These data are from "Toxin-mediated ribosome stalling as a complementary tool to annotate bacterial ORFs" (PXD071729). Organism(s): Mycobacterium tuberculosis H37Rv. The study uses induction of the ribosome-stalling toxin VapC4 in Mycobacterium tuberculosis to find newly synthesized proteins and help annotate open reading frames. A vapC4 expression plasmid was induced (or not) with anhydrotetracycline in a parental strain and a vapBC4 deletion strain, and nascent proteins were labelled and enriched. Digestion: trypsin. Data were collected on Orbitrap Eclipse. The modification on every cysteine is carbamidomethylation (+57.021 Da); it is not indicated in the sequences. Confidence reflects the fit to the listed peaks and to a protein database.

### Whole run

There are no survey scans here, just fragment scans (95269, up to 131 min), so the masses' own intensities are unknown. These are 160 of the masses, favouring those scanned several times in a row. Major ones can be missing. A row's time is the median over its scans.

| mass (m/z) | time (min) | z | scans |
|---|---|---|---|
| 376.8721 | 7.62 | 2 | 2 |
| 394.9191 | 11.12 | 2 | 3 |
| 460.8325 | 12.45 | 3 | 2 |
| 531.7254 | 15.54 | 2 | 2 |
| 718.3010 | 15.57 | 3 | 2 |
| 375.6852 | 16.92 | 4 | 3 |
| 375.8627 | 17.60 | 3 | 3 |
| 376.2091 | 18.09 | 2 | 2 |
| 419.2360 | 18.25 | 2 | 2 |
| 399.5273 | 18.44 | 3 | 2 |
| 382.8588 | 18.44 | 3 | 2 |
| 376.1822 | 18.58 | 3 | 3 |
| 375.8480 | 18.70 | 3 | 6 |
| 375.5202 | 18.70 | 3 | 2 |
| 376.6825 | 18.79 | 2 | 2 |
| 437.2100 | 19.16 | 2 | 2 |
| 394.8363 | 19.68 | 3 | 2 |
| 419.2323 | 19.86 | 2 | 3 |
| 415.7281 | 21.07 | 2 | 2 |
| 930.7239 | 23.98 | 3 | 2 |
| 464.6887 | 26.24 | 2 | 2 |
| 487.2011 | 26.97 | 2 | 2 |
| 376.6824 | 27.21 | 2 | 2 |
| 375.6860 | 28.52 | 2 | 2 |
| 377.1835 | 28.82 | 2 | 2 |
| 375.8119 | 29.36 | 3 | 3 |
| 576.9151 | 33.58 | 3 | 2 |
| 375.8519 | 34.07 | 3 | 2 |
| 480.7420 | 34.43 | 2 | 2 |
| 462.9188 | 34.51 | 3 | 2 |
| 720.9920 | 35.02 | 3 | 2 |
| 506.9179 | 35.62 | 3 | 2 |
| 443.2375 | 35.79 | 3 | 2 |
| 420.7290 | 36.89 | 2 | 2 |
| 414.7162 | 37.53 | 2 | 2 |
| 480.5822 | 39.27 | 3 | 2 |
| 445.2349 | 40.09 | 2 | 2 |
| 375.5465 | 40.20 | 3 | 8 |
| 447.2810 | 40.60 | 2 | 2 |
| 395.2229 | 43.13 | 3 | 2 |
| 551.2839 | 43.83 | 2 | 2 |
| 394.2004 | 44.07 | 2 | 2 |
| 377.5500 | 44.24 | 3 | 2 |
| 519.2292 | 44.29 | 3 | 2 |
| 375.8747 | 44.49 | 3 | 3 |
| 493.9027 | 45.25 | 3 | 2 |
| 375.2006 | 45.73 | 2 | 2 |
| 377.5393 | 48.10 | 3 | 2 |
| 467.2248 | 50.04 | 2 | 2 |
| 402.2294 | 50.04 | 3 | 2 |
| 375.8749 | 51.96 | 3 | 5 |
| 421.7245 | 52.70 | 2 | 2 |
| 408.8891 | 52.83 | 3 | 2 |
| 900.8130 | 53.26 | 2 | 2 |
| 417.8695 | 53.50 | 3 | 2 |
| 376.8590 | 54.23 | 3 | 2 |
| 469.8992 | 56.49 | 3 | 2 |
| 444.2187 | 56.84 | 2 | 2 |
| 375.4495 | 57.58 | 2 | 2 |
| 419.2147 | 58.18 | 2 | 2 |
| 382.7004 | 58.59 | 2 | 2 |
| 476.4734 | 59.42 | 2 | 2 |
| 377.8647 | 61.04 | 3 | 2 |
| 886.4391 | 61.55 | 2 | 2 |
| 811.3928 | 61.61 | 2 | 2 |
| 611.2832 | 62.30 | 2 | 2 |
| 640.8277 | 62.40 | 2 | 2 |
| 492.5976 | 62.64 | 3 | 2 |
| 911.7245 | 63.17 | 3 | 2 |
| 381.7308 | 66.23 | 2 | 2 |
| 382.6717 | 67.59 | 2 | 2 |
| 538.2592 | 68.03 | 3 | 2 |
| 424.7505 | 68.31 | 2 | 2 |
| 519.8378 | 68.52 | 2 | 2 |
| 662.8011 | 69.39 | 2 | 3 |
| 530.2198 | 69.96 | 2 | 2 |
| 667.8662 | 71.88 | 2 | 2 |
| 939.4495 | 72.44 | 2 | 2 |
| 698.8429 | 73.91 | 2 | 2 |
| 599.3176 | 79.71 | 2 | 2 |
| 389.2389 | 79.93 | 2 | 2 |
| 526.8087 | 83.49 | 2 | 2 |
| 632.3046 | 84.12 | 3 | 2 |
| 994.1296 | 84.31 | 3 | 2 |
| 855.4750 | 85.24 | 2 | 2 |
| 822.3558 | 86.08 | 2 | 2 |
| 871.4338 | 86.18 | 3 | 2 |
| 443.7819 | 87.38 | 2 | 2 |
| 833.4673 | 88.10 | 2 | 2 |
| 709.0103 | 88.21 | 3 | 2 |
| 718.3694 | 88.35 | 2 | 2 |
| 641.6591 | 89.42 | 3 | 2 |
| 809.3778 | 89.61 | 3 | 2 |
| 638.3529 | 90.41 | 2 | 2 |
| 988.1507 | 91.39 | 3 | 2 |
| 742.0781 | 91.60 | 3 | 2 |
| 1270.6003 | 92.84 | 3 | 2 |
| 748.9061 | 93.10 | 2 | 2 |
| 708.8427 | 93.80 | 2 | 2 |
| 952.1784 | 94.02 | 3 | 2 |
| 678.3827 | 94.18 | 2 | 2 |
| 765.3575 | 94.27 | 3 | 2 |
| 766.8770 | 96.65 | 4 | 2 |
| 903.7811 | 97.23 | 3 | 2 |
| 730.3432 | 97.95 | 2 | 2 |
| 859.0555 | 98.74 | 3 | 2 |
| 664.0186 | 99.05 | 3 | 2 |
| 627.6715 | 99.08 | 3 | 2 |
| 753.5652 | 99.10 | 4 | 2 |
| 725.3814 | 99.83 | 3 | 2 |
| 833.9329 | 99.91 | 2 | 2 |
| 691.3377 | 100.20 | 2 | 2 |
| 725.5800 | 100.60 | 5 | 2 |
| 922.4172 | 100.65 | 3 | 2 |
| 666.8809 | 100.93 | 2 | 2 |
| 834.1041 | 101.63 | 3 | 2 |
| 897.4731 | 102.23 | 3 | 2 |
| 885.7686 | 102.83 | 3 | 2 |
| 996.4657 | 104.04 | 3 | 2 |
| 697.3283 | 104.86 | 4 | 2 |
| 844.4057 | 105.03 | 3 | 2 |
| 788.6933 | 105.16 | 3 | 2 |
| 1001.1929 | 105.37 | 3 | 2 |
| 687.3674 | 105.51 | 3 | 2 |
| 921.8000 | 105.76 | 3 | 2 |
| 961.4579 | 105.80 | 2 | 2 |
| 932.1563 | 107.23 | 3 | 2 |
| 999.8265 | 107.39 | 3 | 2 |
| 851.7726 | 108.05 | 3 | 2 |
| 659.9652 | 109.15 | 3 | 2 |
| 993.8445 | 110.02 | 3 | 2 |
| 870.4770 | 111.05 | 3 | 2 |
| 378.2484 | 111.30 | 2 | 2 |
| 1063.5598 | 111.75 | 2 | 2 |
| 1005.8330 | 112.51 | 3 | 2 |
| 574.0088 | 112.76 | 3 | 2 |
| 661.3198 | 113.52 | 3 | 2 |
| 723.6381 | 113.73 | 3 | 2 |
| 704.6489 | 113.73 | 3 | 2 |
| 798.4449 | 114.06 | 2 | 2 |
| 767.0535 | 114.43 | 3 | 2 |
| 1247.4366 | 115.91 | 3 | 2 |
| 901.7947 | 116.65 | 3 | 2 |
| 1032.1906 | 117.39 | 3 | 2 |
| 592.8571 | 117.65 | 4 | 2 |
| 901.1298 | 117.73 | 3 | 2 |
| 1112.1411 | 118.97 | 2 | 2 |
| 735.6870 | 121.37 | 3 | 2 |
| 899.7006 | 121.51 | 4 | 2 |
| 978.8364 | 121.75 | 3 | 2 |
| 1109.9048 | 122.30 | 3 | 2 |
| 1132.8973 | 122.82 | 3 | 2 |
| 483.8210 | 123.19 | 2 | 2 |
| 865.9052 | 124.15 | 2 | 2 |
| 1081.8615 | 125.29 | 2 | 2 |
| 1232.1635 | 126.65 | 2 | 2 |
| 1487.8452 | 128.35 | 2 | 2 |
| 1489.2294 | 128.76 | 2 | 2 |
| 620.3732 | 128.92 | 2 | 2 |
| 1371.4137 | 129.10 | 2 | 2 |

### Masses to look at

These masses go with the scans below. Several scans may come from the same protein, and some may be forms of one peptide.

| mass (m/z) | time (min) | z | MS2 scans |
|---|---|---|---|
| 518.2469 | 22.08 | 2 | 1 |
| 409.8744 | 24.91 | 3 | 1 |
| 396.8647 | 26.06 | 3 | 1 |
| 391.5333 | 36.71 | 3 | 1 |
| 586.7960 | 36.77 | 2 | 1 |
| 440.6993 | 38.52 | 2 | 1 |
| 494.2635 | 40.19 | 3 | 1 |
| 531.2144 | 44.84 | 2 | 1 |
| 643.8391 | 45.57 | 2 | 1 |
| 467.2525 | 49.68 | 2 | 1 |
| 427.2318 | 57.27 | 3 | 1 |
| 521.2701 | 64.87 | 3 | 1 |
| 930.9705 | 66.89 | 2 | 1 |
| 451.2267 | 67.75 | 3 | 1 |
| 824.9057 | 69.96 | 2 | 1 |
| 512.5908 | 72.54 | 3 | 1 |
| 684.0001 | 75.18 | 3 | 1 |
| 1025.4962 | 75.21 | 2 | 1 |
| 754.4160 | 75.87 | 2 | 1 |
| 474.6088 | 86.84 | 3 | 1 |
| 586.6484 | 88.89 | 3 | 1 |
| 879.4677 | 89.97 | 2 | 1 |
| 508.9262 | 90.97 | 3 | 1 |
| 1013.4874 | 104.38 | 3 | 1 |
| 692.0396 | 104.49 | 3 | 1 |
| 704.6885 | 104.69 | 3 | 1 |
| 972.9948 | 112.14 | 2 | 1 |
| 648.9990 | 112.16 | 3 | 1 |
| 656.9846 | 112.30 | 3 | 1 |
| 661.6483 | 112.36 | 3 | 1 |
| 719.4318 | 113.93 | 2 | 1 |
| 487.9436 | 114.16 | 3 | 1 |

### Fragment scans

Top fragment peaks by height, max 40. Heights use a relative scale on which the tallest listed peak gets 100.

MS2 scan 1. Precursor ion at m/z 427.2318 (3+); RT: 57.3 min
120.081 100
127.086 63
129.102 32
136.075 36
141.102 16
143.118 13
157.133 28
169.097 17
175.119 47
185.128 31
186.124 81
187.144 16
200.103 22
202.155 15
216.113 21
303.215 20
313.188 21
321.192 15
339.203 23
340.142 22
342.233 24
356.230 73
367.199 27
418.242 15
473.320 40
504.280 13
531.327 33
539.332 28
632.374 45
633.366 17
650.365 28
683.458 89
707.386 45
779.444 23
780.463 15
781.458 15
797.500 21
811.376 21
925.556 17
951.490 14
Ions assigned: y1+ (175.119), y7+ (811.376), a2+ (143.118), imm. F (120.081), imm. Y (136.075)
Sequence: AVAVKGPYFGDR, probability 60%

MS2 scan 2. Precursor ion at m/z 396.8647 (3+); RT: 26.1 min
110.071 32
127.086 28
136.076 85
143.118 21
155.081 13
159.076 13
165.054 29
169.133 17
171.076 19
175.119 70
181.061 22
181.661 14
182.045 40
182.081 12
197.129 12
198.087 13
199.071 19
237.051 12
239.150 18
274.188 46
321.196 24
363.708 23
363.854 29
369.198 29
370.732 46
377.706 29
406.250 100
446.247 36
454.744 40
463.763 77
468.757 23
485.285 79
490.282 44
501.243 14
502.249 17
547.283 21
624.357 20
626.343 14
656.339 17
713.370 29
Ions assigned: y1+ (175.119), y4+ (485.285), y5++ (321.196), y6++ (370.732), y7++ (406.250), y8++ (463.763), y5-NH3+ (624.357), b2-CH4SO+ (199.071)
Sequence: DM(+15.99)DAVRPVNR, probability 99%

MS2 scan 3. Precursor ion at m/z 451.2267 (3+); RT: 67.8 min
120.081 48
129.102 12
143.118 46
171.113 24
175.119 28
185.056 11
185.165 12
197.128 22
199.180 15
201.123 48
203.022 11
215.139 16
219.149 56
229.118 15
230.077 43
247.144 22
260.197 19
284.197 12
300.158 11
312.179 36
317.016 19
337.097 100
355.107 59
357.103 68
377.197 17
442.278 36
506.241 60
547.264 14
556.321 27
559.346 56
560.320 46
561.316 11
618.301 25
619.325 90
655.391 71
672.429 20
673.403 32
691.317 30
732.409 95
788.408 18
Ions assigned: y1+ (175.119), y2+ (312.179), y5+ (691.317), a2+ (215.139), imm. F (120.081)
Sequence: ELTAFVTYDHR, probability 90%
Likely interfering peptide: AVILEAMR (2+, m/z 451.76): b2+ (171.113), b3+ (284.197), y3+ (377.197), y4+ (506.241), y5+ (619.325), y6+ (732.409)

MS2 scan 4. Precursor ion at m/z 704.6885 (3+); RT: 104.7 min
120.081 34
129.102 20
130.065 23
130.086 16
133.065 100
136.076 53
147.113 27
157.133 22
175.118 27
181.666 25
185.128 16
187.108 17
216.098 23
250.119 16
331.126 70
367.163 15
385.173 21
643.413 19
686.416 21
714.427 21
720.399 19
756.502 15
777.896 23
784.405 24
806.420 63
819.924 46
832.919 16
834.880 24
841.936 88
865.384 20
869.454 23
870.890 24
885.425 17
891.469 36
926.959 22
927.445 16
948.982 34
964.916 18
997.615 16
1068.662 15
Ions assigned: y1+ (147.113), y6+ (643.413), y7+ (756.502), y16++ (806.420), y17++ (841.936), y18++ (891.469), y19++ (948.982), b2+ (216.098), b3+ (331.126), y1-H2O+ (129.102), y1-NH3+ (130.086)
Sequence: TNDVAGDGTTTATILAQALIK and a calcium ion in place of two protons (+37.947 Da), position not fixed by the fragments, probability 40%

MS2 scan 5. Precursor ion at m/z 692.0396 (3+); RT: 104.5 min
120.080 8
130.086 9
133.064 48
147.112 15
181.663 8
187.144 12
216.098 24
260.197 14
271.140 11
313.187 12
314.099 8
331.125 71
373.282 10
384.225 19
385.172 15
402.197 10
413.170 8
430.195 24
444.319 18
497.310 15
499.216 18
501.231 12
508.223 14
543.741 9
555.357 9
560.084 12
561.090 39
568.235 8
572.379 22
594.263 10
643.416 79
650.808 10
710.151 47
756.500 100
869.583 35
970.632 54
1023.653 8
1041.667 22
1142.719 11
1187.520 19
Ions assigned: y1+ (147.112), y2+ (260.197), y3+ (373.282), y3++ (187.144), y4+ (444.319), y5+ (572.379), y6+ (643.416), y7+ (756.500), y8+ (869.583), y9+ (970.632), y10+ (1041.667), y11+ (1142.719), b2+ (216.098), b3+ (331.125), b4+ (430.195), b5+ (501.231), y1-NH3+ (130.086), y5-NH3+ (555.357), y10-H2O+ (1023.653), b3-NH3+ (314.099), b4-NH3+ (413.170), b13-H2O+ (1187.520), a4+ (402.197), internal AQA (271.140), internal LAQ (313.187), internal LAQA (384.225)
Sequence: TNDVAGDGTTTATILAQALIK, probability 99%

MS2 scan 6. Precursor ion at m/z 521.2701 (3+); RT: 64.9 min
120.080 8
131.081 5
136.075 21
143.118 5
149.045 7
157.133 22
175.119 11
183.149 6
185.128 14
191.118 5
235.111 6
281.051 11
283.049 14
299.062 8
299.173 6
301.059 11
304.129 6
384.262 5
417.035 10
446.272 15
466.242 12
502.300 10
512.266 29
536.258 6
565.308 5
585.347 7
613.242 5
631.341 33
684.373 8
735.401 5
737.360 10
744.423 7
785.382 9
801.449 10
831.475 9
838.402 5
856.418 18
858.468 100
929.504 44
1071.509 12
Ions assigned: y1+ (175.119), y4+ (446.272), y6-NH3+ (585.347), y15-NH3++ (737.360), a2+ (191.118), imm. F (120.080)
Sequence: AFGGPTVTNDGVTVAR, probability 60%
Likely interfering peptide: GTYAVSQACIPHMK (3+, m/z 521.59): y4+ (512.266), y6+ (785.382), y7+ (856.418), y9+ (1071.509)

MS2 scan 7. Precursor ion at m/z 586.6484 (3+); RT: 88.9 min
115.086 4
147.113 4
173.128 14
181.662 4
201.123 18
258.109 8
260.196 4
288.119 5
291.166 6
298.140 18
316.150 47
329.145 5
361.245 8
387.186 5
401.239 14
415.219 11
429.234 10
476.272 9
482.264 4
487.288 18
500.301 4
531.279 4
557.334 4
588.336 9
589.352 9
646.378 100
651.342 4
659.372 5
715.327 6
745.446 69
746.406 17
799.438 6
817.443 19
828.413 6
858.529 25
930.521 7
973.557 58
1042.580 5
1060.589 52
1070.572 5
Ions assigned: y1+ (147.113), y3+ (291.166), y5+ (487.288), y6+ (588.336), y7+ (659.372), y8+ (746.406), y9+ (817.443), y10+ (930.521), b3+ (258.109), b4+ (329.145), b8+ (715.327), b9+ (828.413), y9-H2O+ (799.438), a2+ (115.086)
Sequence: AADAVSEALLASATPVSGK, probability 99%
Likely interfering peptide: LSDLVGLDTLK (2+, m/z 587.34): b2+ (201.123), y2+ (260.196), b3+ (316.150), y3+ (361.245), b4+ (429.234), y4+ (476.272), y5+ (589.352), y6+ (646.378), y7+ (745.446), y8+ (858.529), y9+ (973.557), y10+ (1060.589)

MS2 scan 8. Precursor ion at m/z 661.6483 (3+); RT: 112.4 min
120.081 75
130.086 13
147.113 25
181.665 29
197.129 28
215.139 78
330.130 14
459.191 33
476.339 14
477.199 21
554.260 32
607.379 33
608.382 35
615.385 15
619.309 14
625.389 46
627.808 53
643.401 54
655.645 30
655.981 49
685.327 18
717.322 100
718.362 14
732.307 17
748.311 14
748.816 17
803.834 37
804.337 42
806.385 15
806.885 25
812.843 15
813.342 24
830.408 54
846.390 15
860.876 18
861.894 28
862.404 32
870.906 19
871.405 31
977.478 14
Ions assigned: y1+ (147.113), y6+ (615.385), y11++ (627.808), y12++ (685.327), y14++ (806.385), y15++ (870.906), y1-NH3+ (130.086), y15-H2O++ (861.894), a2+ (215.139), precursor-H2O+++ (655.645), imm. F (120.081), precursor-H2O+++ 13C (655.981), y14++ 13C (806.885), y15++ 13C (871.405)
Sequence: EIELEDPFEDLGAQLVK with a calcium ion in place of two protons (+37.947 Da) (unlocalised), probability 40%

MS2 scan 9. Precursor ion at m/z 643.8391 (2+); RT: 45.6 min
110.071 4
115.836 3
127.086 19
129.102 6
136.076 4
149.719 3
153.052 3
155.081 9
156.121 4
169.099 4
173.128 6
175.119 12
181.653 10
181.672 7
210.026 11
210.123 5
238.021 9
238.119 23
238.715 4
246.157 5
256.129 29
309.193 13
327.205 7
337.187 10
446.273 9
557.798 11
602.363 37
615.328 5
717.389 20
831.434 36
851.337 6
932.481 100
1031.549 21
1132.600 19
Ions assigned: y1+ (175.119), y2+ (246.157), y4+ (446.273), y6+ (602.363), y7+ (717.389), y8+ (831.434), y9+ (932.481), y10+ (1031.549), y11+ (1132.600), y12++ (615.328), b2+ (155.081), b3+ (256.129), y11-H2O++ (557.798), b3-H2O+ (238.119), b4-H2O+ (337.187), a2+ (127.086)
Sequence: GPTVTNDGVTVAR, probability 99%

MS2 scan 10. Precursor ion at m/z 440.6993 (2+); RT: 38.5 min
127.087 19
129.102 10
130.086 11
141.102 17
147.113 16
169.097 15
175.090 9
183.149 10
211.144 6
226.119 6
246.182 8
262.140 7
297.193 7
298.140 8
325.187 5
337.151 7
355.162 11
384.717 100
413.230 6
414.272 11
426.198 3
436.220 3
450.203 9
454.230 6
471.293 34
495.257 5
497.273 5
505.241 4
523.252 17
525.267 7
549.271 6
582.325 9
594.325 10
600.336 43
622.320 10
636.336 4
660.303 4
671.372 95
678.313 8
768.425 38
Ions assigned: y1+ (147.113), y2+ (262.140), y4+ (450.203), y5+ (549.271), y6+ (678.313), y1-H2O+ (129.102), y1-NH3+ (130.086), y6-H2O+ (660.303), a2+ (175.090)
Sequence: AMEVGMDK, probability 90%
Likely interfering peptide: LPAEGPAVK (2+, m/z 441.26): b2+ (211.144), y2+ (246.182), y4+ (414.272), y5+ (471.293), y6+ (600.336), b7+ (636.336), y7+ (671.372), y8+ (768.425)

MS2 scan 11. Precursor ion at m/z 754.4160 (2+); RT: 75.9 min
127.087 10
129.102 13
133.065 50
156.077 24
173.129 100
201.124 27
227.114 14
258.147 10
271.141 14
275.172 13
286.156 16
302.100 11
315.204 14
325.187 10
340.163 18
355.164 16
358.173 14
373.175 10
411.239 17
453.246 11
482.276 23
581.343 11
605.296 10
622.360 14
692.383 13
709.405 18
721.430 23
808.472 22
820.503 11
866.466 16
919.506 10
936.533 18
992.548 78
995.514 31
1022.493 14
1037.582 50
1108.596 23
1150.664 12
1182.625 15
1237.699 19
Ions assigned: y1+ (156.077), y2+ (227.114), y4+ (411.239), y5+ (482.276), y6+ (581.343), y7+ (709.405), y8+ (808.472), y9+ (936.533), y10+ (1037.582), y11+ (1150.664), y12+ (1237.699), b3+ (271.141), b4+ (358.173), y7-NH3+ (692.383), y9-NH3+ (919.506), b4-H2O+ (340.163), b5-H2O+ (453.246)
Sequence: AAQSLTQVQVAALAH, probability 99%

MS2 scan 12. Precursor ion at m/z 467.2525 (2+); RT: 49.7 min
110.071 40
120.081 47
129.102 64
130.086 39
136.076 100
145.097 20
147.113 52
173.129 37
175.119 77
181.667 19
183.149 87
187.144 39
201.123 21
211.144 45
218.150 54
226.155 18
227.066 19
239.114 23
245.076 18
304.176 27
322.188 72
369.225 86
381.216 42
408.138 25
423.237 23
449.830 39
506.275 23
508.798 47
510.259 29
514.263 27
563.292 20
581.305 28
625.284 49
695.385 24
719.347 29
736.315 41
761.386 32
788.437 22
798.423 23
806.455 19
Ions assigned: -
Sequence: unassigned
Part of the spectrum fits: ALHTTGPKPLVQDEYAK (4+, m/z 467.75): y1+ (147.113), y2+ (218.150), b3+ (322.188), y3+ (381.216), b4+ (423.237), y4+ (510.259), b6+ (581.305), y5+ (625.284), b8+ (806.455)

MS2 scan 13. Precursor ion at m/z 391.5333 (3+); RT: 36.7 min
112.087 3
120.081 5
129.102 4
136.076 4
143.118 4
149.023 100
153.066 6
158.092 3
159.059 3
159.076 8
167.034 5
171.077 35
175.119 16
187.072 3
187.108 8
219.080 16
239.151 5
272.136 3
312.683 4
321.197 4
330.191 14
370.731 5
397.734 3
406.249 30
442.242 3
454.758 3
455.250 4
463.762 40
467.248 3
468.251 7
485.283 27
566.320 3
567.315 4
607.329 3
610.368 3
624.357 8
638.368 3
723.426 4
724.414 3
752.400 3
Relative to scan 2, the neutral mass is about 15.99 Da lighter. Shared peaks include that scan's y1+, y4+, y5++, y6++, y7++ and y8++.
Ions assigned: y1+ (175.119), y4+ (485.283), y5++ (321.197), y6++ (370.731), y7++ (406.249), y8++ (463.762), y1-NH3+ (158.092), y2-NH3+ (272.136), y5-NH3+ (624.357), y5-NH3++ (312.683), y6-NH3+ (723.426), y7-NH3++ (397.734), y8-H2O++ (454.758), y8-NH3++ (455.250), a2+ (219.080), internal DA-CO (159.076), internal DA (187.072), internal DAVR (442.242), imm. R-NH3 (112.087)
Sequence: DMDAVRPVNR, probability 99%

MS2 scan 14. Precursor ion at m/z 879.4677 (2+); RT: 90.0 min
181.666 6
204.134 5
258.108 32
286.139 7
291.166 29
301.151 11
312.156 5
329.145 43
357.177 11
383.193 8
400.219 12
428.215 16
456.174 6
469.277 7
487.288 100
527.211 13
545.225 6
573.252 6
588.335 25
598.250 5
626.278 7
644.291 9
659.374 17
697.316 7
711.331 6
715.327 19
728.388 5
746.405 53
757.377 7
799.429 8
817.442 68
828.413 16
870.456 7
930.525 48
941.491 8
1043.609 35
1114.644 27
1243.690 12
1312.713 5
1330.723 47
The same neutral mass as scan 7, at another charge. Shared peaks include that scan's b9+, y3+, y5+, y6+, y7+, y8+, y9+ and y10+.
Ions assigned: y2+ (204.134), y3+ (291.166), y5+ (487.288), y6+ (588.335), y7+ (659.374), y8+ (746.405), y9+ (817.442), y10+ (930.525), y11+ (1043.609), y12+ (1114.644), y13+ (1243.690), y14+ (1330.723), b3+ (258.108), b4+ (329.145), b5+ (428.215), b7+ (644.291), b8+ (715.327), b9+ (828.413), b10+ (941.491), y5-H2O+ (469.277), y8-H2O+ (728.388), y9-H2O+ (799.429), y9-H2O++ (400.219), y14-H2O+ (1312.713), b7-H2O+ (626.278), b8-H2O+ (697.316), a4+ (301.151), precursor-H2O++ (870.456), internal DAV (286.139), internal ADAV (357.177)
Sequence: AADAVSEALLASATPVSGK, probability 99%

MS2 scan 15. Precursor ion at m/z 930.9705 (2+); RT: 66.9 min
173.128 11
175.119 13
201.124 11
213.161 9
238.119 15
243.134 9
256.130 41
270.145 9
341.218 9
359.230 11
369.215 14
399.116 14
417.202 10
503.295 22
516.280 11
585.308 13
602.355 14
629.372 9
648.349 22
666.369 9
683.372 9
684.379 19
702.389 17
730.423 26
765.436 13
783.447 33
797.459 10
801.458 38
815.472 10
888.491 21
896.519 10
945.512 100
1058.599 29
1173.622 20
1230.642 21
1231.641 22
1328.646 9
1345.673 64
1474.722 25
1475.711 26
Ions assigned: y1+ (175.119), y4+ (503.295), y5+ (602.355), y6+ (730.423), y7+ (801.458), y8+ (888.491), y9+ (945.512), y10+ (1058.599), y11+ (1173.622), y12+ (1230.642), y13+ (1345.673), y14+ (1474.722), y7-H2O+ (783.447), y13-NH3+ (1328.646), b3-H2O+ (256.130), b4-H2O+ (369.215), internal SI-CO (173.128), internal SI (201.124), internal IE (243.134), y12+ 13C (1231.641)
Sequence: VSSIEN(+0.98)GDIGSAQVNTLR, probability 98%

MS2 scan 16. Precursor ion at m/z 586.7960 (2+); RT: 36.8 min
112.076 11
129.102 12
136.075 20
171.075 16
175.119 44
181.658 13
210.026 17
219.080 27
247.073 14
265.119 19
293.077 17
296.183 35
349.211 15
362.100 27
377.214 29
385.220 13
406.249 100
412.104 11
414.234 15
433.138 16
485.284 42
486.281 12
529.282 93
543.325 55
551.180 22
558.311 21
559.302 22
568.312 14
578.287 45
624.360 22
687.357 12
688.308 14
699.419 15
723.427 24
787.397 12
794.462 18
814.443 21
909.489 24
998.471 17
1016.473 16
The same neutral mass as scan 13, at another charge and at about the same time. Recurring here: that scan's y1+, y4+ and y7++.
Ions assigned: y1+ (175.119), y4+ (485.284), y7++ (406.249), y9++ (529.282), b2+ (247.073), b3+ (362.100), b4+ (433.138), b6+ (688.308), b9+ (998.471), y5-NH3+ (624.360), y6-NH3+ (723.427), y7-NH3+ (794.462), y8-NH3+ (909.489), a2+ (219.080), precursor-NH3++ (578.287)
Sequence: DMDAVRPVNR, probability 99%

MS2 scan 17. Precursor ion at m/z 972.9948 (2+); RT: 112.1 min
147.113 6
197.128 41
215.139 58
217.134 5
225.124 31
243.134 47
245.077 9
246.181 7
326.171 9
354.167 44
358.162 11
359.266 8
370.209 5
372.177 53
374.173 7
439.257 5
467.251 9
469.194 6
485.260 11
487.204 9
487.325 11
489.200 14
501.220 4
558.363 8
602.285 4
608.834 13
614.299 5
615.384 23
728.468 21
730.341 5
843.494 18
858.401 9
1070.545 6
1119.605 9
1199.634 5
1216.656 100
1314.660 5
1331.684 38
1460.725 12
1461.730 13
Ions assigned: y1+ (147.113), y2+ (246.181), y3+ (359.266), y4+ (487.325), y5+ (558.363), y6+ (615.384), y7+ (728.468), y8+ (843.494), y10+ (1119.605), y11+ (1216.656), y11++ (608.834), y12+ (1331.684), y13+ (1460.725), b2+ (243.134), b3+ (372.177), b4+ (485.260), b5+ (614.299), y11-NH3+ (1199.634), y12-NH3+ (1314.660), b2-H2O+ (225.124), b3-H2O+ (354.167), b4-H2O+ (467.251), a2+ (215.139), internal ED (245.077), internal LED (358.162), internal LGAQ (370.209), internal PFE (374.173), internal ELED (487.204), internal EDPF (489.200), internal PFEDL (602.285), y13+ 13C (1461.730)
Sequence: EIELEDPFEDLGAQLVK, probability 99%

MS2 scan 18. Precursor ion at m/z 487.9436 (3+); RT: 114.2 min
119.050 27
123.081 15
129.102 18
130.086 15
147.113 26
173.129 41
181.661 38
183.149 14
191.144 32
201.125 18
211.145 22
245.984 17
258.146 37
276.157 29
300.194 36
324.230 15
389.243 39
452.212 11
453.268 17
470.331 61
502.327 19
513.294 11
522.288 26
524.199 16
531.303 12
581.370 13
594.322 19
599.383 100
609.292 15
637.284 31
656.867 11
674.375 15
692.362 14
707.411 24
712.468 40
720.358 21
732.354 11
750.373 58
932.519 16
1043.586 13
Ions assigned: y1+ (147.113), y2+ (276.157), y3+ (389.243), y4+ (502.327), y5+ (599.383), y5++ (300.194), y6+ (712.468), y9++ (531.303), b2+ (201.125), b6+ (637.284), b7+ (750.373), y1-H2O+ (129.102), y1-NH3+ (130.086), y2-H2O+ (258.146), y5-H2O+ (581.370), y9-H2O+ (1043.586), y9-H2O++ (522.288), b7-H2O+ (732.354), a2+ (173.129), internal LP-CO (183.149), internal LP (211.145), internal LLP (324.230)
Sequence: ISSLPDLLPLLEK plus an aluminium ion in place of three protons (+23.958 Da), site not determined, probability 90%

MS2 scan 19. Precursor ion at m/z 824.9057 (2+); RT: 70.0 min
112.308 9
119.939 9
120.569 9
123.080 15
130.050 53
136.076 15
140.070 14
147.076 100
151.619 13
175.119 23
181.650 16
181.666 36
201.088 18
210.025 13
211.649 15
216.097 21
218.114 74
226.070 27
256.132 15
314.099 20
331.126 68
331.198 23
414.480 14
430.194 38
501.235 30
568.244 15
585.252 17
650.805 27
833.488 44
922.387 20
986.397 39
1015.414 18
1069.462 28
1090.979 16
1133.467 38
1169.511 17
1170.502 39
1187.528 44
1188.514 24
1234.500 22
Compared with scan 5, this peptide measures about 425.30 Da lighter. Shared peaks include that scan's b2+, b3+, b4+ and b5+. Moved by the same mass: scan 5's y5+ to 147.076 (y1+ here), y6+ to 218.114 (y2+ here), y7+ to 331.198 (y3+ here).
Ions assigned: y1+ (147.076), y2+ (218.114), y3+ (331.198), b2+ (216.097), b3+ (331.126), b4+ (430.194), b5+ (501.235), y1-NH3+ (130.050), y2-NH3+ (201.088), b3-NH3+ (314.099), b13-H2O+ (1187.528), b13-NH3+ (1188.514)
Sequence: TNDVAGDGTTTATILAQ, probability 90%

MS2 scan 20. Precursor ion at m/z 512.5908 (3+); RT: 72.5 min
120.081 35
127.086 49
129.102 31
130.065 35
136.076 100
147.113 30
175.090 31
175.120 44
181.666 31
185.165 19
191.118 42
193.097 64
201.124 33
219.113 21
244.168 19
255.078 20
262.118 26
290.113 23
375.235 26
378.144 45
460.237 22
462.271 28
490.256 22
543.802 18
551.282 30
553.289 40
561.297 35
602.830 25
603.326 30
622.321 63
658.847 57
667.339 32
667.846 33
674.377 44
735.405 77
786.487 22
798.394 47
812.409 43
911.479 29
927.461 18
Ions assigned: y1+ (175.120), y3+ (375.235), y4+ (490.256), y5+ (561.297), y6+ (674.377), y10++ (553.289), y11++ (602.830), y12++ (667.339), a2+ (175.090), y11++ 13C (603.326), y12++ 13C (667.846)
Sequence: AMEVGMDKLADTVR, probability 99%

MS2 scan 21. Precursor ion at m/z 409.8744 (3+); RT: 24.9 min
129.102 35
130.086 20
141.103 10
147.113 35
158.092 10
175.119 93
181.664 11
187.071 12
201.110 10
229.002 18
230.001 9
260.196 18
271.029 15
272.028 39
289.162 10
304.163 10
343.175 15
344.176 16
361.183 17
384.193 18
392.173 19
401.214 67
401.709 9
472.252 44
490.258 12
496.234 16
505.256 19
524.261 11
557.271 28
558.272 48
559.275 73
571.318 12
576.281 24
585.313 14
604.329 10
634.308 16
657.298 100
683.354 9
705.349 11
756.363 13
Ions assigned: y1+ (175.119), y2+ (304.163), y3+ (401.214), y3++ (201.110), y4+ (472.252), y5+ (571.318), b7+ (657.298), b8+ (756.363), y1-NH3+ (158.092), y3-NH3+ (384.193), b6-H2O+ (524.261)
Sequence: RGPSGSDVAPER, probability 90%

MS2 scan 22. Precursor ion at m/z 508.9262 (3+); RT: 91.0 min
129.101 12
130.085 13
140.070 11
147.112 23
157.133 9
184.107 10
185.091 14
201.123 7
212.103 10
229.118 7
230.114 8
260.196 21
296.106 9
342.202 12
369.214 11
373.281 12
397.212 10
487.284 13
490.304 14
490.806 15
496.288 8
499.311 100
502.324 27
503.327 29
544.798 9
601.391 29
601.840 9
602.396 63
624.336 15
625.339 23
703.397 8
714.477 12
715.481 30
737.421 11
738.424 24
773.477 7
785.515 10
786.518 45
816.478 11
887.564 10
Ions assigned: y8++ (487.284), y9++ (544.798), a2+ (296.106)
Sequence: CYLDDRPIFLGR, probability 60%
Likely interfering peptide: QTALVELLK (2+, m/z 507.81): y1+ (147.112), b2+ (230.114), y2+ (260.196), y3+ (373.281), y4+ (502.324), y5+ (601.391), y6+ (714.477), y7+ (785.515)

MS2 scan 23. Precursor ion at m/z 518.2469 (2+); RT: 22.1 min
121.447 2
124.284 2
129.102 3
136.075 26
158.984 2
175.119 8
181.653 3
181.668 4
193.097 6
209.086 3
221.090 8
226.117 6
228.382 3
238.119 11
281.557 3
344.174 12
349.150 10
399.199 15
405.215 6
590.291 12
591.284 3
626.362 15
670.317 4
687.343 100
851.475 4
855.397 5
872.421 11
Ions assigned: y1+ (175.119), y5+ (590.291), y6+ (687.343), y6++ (344.174), y8+ (872.421), b2+ (221.090), b3+ (349.150), y6-NH3+ (670.317), y7-H2O++ (399.199), y8-NH3+ (855.397), a2+ (193.097), internal QP (226.117), imm. Y (136.075)
Sequence: YGQPGQTER, probability 99%

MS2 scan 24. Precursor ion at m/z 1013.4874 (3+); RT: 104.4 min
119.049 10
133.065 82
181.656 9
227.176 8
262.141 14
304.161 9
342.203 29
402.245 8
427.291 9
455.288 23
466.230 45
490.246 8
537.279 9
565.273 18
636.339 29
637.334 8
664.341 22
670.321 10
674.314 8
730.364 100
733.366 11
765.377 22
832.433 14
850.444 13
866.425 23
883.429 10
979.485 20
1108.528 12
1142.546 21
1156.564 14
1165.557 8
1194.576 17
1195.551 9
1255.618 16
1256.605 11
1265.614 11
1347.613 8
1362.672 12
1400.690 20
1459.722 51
Ions assigned: y2+ (262.141), y4+ (466.230), y6+ (636.339), y7+ (765.377), y8+ (866.425), y10+ (1142.546), y11+ (1255.618), b6+ (565.273), b7+ (664.341), b9+ (850.444), b10+ (979.485), b10++ (490.246), b11+ (1108.528), b12+ (1195.551), b8-H2O+ (733.366), b9-H2O+ (832.433), a6+ (537.279)
Sequence: VGHDGVVSVEESSTLGTELEFTEGIGFDK, probability 90%
Likely interfering peptide: LLDLLPPAPVDVNPPGDER (2+, m/z 1014.04): b2+ (227.176), y2+ (304.161), b3+ (342.203), b4+ (455.288), y6+ (670.321), y8+ (883.429), y11+ (1194.576), y12+ (1265.614), y13+ (1362.672), y14+ (1459.722)

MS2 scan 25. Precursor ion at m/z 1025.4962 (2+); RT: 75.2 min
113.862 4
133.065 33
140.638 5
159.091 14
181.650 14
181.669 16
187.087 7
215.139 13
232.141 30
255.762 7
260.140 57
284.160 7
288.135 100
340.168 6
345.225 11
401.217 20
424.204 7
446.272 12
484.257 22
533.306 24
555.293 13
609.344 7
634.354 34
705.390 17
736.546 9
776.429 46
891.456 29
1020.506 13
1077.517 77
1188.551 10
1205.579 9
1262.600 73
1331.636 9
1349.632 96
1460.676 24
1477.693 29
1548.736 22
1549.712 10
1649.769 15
Ions assigned: y2+ (232.141), y3+ (345.225), y4+ (446.272), y5+ (533.306), y6+ (634.354), y7+ (705.390), y8+ (776.429), y9+ (891.456), y10+ (1020.506), y11+ (1077.517), y12+ (1205.579), y13+ (1262.600), y14+ (1349.632), y15+ (1477.693), y16+ (1548.736), y17+ (1649.769), b2+ (288.135), b3+ (401.217), y12-NH3+ (1188.551), y15-NH3+ (1460.676), b4-H2O+ (484.257), b5-H2O+ (555.293), a2+ (260.140), internal LT (215.139), imm. W (159.091)
Sequence: TWLTAQSGQGEDAATSTLGR, probability 99%

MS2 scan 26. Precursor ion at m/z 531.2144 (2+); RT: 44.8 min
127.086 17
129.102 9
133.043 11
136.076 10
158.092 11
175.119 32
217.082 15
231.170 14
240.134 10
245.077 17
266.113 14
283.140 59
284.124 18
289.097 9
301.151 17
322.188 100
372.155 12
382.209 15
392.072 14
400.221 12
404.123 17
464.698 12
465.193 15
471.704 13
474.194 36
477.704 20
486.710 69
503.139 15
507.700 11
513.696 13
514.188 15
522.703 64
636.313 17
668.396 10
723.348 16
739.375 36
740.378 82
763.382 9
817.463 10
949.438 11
Ions assigned: -
Sequence: no reliable match

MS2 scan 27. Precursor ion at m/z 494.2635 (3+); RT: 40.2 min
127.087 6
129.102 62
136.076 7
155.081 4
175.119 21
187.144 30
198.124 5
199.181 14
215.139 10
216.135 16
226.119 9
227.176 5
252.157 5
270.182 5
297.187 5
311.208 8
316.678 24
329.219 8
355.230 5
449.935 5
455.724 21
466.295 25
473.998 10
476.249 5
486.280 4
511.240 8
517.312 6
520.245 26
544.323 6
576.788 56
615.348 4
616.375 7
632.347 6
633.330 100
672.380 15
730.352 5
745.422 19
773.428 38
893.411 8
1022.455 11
Ions assigned: y1+ (175.119), y4++ (252.157), y5+ (632.347), y5++ (316.678), y7++ (455.724), y8++ (520.245), y9++ (576.788), y10++ (633.330), b2+ (216.135), b3+ (329.219), y4-NH3+ (486.280), y6-NH3+ (730.352), y7-NH3+ (893.411), y8-NH3+ (1022.455), y8-H2O++ (511.240), b2-H2O+ (198.124), b3-H2O+ (311.208), internal LI-CO (199.181), internal LI (227.176), imm. Y (136.076)
Sequence: SKLIEYDETARR, probability 99%

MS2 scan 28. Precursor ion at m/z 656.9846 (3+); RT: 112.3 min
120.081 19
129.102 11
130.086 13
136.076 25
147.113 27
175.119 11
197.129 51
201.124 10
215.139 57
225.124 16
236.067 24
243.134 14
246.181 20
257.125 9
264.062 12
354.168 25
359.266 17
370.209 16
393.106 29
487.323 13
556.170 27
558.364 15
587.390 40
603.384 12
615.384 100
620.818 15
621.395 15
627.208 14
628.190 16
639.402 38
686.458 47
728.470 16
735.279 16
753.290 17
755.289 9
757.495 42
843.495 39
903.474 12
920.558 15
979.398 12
Against scan 17, this peptide measures about 23.96 Da heavier. The peaks in common include that scan's y1+, y2+, y3+, y4+, y5+, y6+, y7+ and y8+.
Ions assigned: y1+ (147.113), y2+ (246.181), y3+ (359.266), y4+ (487.323), y5+ (558.364), y6+ (615.384), y7+ (728.470), y8+ (843.495), b2+ (243.134), b6+ (753.290), y1-H2O+ (129.102), y1-NH3+ (130.086), b2-H2O+ (225.124), b3-H2O+ (354.168), b6-H2O+ (735.279), b8-H2O+ (979.398), a2+ (215.139), internal GAQ (257.125), internal LGAQ (370.209), imm. F (120.081)
Sequence: EIELEDPFEDLGAQLVK with an aluminium ion in place of three protons (+23.958 Da) (unlocalised), probability 90%

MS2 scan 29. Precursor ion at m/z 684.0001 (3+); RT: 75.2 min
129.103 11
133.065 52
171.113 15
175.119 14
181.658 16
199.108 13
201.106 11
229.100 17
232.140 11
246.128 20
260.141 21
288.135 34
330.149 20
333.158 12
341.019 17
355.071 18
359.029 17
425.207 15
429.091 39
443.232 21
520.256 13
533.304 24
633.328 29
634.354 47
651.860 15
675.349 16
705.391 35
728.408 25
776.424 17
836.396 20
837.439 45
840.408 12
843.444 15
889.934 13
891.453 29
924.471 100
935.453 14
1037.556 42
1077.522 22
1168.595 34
Same neutral mass as scan 25, in a different charge state and at about the same time. Shared peaks include scan 25's b2+, y2+, y5+, y6+, y7+, y8+, y9+ and y11+.
Ions assigned: y1+ (175.119), y2+ (232.140), y5+ (533.304), y6+ (634.354), y7+ (705.391), y8+ (776.424), y9+ (891.453), y11+ (1077.522), b2+ (288.135), a2+ (260.141)
Sequence: TWLTAQSGQGEDAATSTLGR, probability 90%
Likely interfering peptide: TPMISPTTIYDK (2+, m/z 683.85): b2+ (199.108), b3+ (330.149), b4+ (443.232), y7+ (837.439), y8+ (924.471), y9+ (1037.556), y10+ (1168.595)

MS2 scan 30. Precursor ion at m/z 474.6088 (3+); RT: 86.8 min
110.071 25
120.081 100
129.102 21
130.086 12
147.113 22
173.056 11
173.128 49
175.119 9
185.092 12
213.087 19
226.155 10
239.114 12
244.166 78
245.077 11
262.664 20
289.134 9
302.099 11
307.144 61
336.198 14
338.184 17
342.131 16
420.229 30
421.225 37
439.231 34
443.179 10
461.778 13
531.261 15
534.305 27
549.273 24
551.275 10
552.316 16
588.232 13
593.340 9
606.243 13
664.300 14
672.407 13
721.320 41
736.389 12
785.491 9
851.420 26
Ions assigned: y1+ (147.113), y7+ (672.407), y8+ (785.491), y9++ (461.778), y1-H2O+ (129.102), y1-NH3+ (130.086), a2+ (173.128), imm. H (110.071)
Sequence: SLDAIHLAAAAQIK, probability 90%
Likely interfering peptide: SLHTLFGDELCK (3+, m/z 473.90): y2+ (307.144), b3+ (338.184), y3+ (420.229), b4+ (439.231), y4+ (549.273), b5+ (552.316), y5+ (664.300), y6+ (721.320)

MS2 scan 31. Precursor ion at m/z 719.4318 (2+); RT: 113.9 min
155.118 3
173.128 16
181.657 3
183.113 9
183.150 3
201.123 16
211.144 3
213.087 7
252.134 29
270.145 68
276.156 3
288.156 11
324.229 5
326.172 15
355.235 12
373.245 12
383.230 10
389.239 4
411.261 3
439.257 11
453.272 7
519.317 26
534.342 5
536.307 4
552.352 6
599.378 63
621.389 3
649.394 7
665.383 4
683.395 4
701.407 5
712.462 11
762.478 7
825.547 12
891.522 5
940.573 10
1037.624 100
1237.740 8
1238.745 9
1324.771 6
Relative to scan 18, this peptide measures about 23.96 Da lighter. The peaks in common include scan 18's b2+, y2+, y3+, y5+ and y6+. Moved by the same mass, divided by the ion's charge: scan 18's y9++ to 519.317.
Ions assigned: y2+ (276.156), y3+ (389.239), y5+ (599.378), y6+ (712.462), y7+ (825.547), y8+ (940.573), y9+ (1037.624), y9++ (519.317), y11+ (1237.740), y12+ (1324.771), b2+ (201.123), b3+ (288.156), b2-H2O+ (183.113), b3-H2O+ (270.145), b4-H2O+ (383.230), a2+ (173.128), internal LP-CO (183.150), internal LP (211.144), internal PD (213.087), internal LLP (324.229), internal LPD (326.172), internal LPDL (439.257), internal PLLE (453.272), internal PDLLP (536.307), internal PDLLPL (649.394), y11+ 13C (1238.745)
Sequence: ISSLPDLLPLLEK, probability 99%

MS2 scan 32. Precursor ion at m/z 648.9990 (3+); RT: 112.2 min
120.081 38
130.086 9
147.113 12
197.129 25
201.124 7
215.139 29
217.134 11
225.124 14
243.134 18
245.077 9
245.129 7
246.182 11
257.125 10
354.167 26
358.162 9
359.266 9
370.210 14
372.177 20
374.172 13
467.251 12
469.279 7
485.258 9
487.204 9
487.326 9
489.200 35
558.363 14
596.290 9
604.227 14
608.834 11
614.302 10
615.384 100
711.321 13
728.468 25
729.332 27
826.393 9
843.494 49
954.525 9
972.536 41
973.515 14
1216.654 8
The same neutral mass as scan 17, at another charge and at about the same time. Shared peaks include that scan's y3+, y4+, y5+, y6+, y7+, y8+, y11+ and y11++.
Ions assigned: y1+ (147.113), y2+ (246.182), y3+ (359.266), y4+ (487.326), y5+ (558.363), y6+ (615.384), y7+ (728.468), y8+ (843.494), y9+ (972.536), y11+ (1216.654), y11++ (608.834), b2+ (243.134), b3+ (372.177), b4+ (485.258), b5+ (614.302), b6+ (729.332), y1-NH3+ (130.086), y9-H2O+ (954.525), b2-H2O+ (225.124), b3-H2O+ (354.167), b4-H2O+ (467.251), b5-H2O+ (596.290), b6-H2O+ (711.321), a2+ (215.139), internal PF-CO (217.134), internal ED (245.077), internal PF (245.129), internal GAQ (257.125), internal LED (358.162), internal LGAQ (370.210), internal PFE (374.172), internal ELED (487.204), internal EDPF (489.200), imm. F (120.081)
Sequence: EIELEDPFEDLGAQLVK, probability 99%

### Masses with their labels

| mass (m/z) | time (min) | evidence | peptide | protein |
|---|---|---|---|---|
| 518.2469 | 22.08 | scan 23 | YGQPGQTER | vapC47 |
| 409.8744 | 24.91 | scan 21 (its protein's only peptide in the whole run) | RGPSGSDVAPER | chsH3 (rests on one peptide) |
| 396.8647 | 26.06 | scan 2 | DM(+15.99)DAVRPVNR | higA2 |
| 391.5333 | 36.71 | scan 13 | DMDAVRPVNR | higA2 |
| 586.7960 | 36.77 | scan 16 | DMDAVRPVNR | higA2 |
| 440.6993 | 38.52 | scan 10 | AMEVGMDK | groEL1 |
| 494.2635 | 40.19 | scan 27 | SKLIEYDETARR | groEL1 |
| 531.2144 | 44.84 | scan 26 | no label | - |
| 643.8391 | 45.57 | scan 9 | GPTVTNDGVTVAR | groEL1 |
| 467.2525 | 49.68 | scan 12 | no label | - |
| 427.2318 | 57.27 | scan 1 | AVAVKGPYFGDR (uncertain) | groEL1, if the peptide is right |
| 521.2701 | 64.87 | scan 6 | AFGGPTVTNDGVTVAR (uncertain) | groEL1, if the peptide is right |
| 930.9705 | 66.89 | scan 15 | VSSIEN(+0.98)GDIGSAQVNTLR | higA2 |
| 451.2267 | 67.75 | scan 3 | ELTAFVTYDHR | vapC47 |
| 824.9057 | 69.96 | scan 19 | TNDVAGDGTTTATILAQ | groEL1 |
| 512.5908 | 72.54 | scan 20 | AMEVGMDKLADTVR | groEL1 |
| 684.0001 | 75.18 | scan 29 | TWLTAQSGQGEDAATSTLGR | vapC47 |
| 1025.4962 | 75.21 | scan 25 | TWLTAQSGQGEDAATSTLGR | vapC47 |
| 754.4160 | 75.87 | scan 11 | AAQSLTQVQVAALAH | higA2 |
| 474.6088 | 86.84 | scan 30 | SLDAIHLAAAAQIK | vapC47 |
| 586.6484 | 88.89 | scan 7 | AADAVSEALLASATPVSGK | groEL1 |
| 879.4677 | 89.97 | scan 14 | AADAVSEALLASATPVSGK | groEL1 |
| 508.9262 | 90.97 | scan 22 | CYLDDRPIFLGR (uncertain) | Conserved protein (O53362), if the peptide is right |
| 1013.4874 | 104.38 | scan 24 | VGHDGVVSVEESSTLGTELEFTEGIGFDK | groEL1 |
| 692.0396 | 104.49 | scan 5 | TNDVAGDGTTTATILAQALIK | groEL1 |
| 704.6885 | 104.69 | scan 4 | TNDVAGDGTTTATILAQALIK with a calcium ion in place of two protons (+37.947 Da); the site is not settled (only a guess) | groEL1, if the peptide is right |
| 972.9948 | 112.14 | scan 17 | EIELEDPFEDLGAQLVK | groEL1 |
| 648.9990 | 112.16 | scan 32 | EIELEDPFEDLGAQLVK | groEL1 |
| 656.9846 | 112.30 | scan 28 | EIELEDPFEDLGAQLVK with an aluminium ion in place of three protons (+23.958 Da) (unlocalised) | groEL1 |
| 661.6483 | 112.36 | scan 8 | EIELEDPFEDLGAQLVK with a calcium ion in place of two protons (+37.947 Da); the site is not settled (only a guess) | groEL1, if the peptide is right |
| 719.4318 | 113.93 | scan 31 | ISSLPDLLPLLEK | groEL1 |
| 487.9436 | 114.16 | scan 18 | ISSLPDLLPLLEK and an aluminium ion in place of three protons (+23.958 Da), position not fixed by the fragments | groEL1 |

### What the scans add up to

- Scans 2, 11, 13, 15 and 16: 3 peptides of Putative antitoxin HigA2 (higA2, O53467). These scans cover residues 7-16, 40-54 and 60-77 of its 101 residues.
- Scans 3, 23, 25, 29 and 30: 4 peptides of Ribonuclease VapC47 (vapC47, P9WF49). These scans cover residues 24-43, 53-61, 92-105 and 107-117 of its 136 residues.
- Scans 5, 7, 9, 10, 14, 17, 18, 19, 20, 24, 27, 28, 31 and 32: 10 peptides of Chaperonin GroEL 1 (groEL1, P9WPE9). These scans cover residues 2-27, 45-74, 80-100, 122-140, 167-195 and 225-237 of its 539 residues. Scans 1, 4, 6 and 8 may belong here too.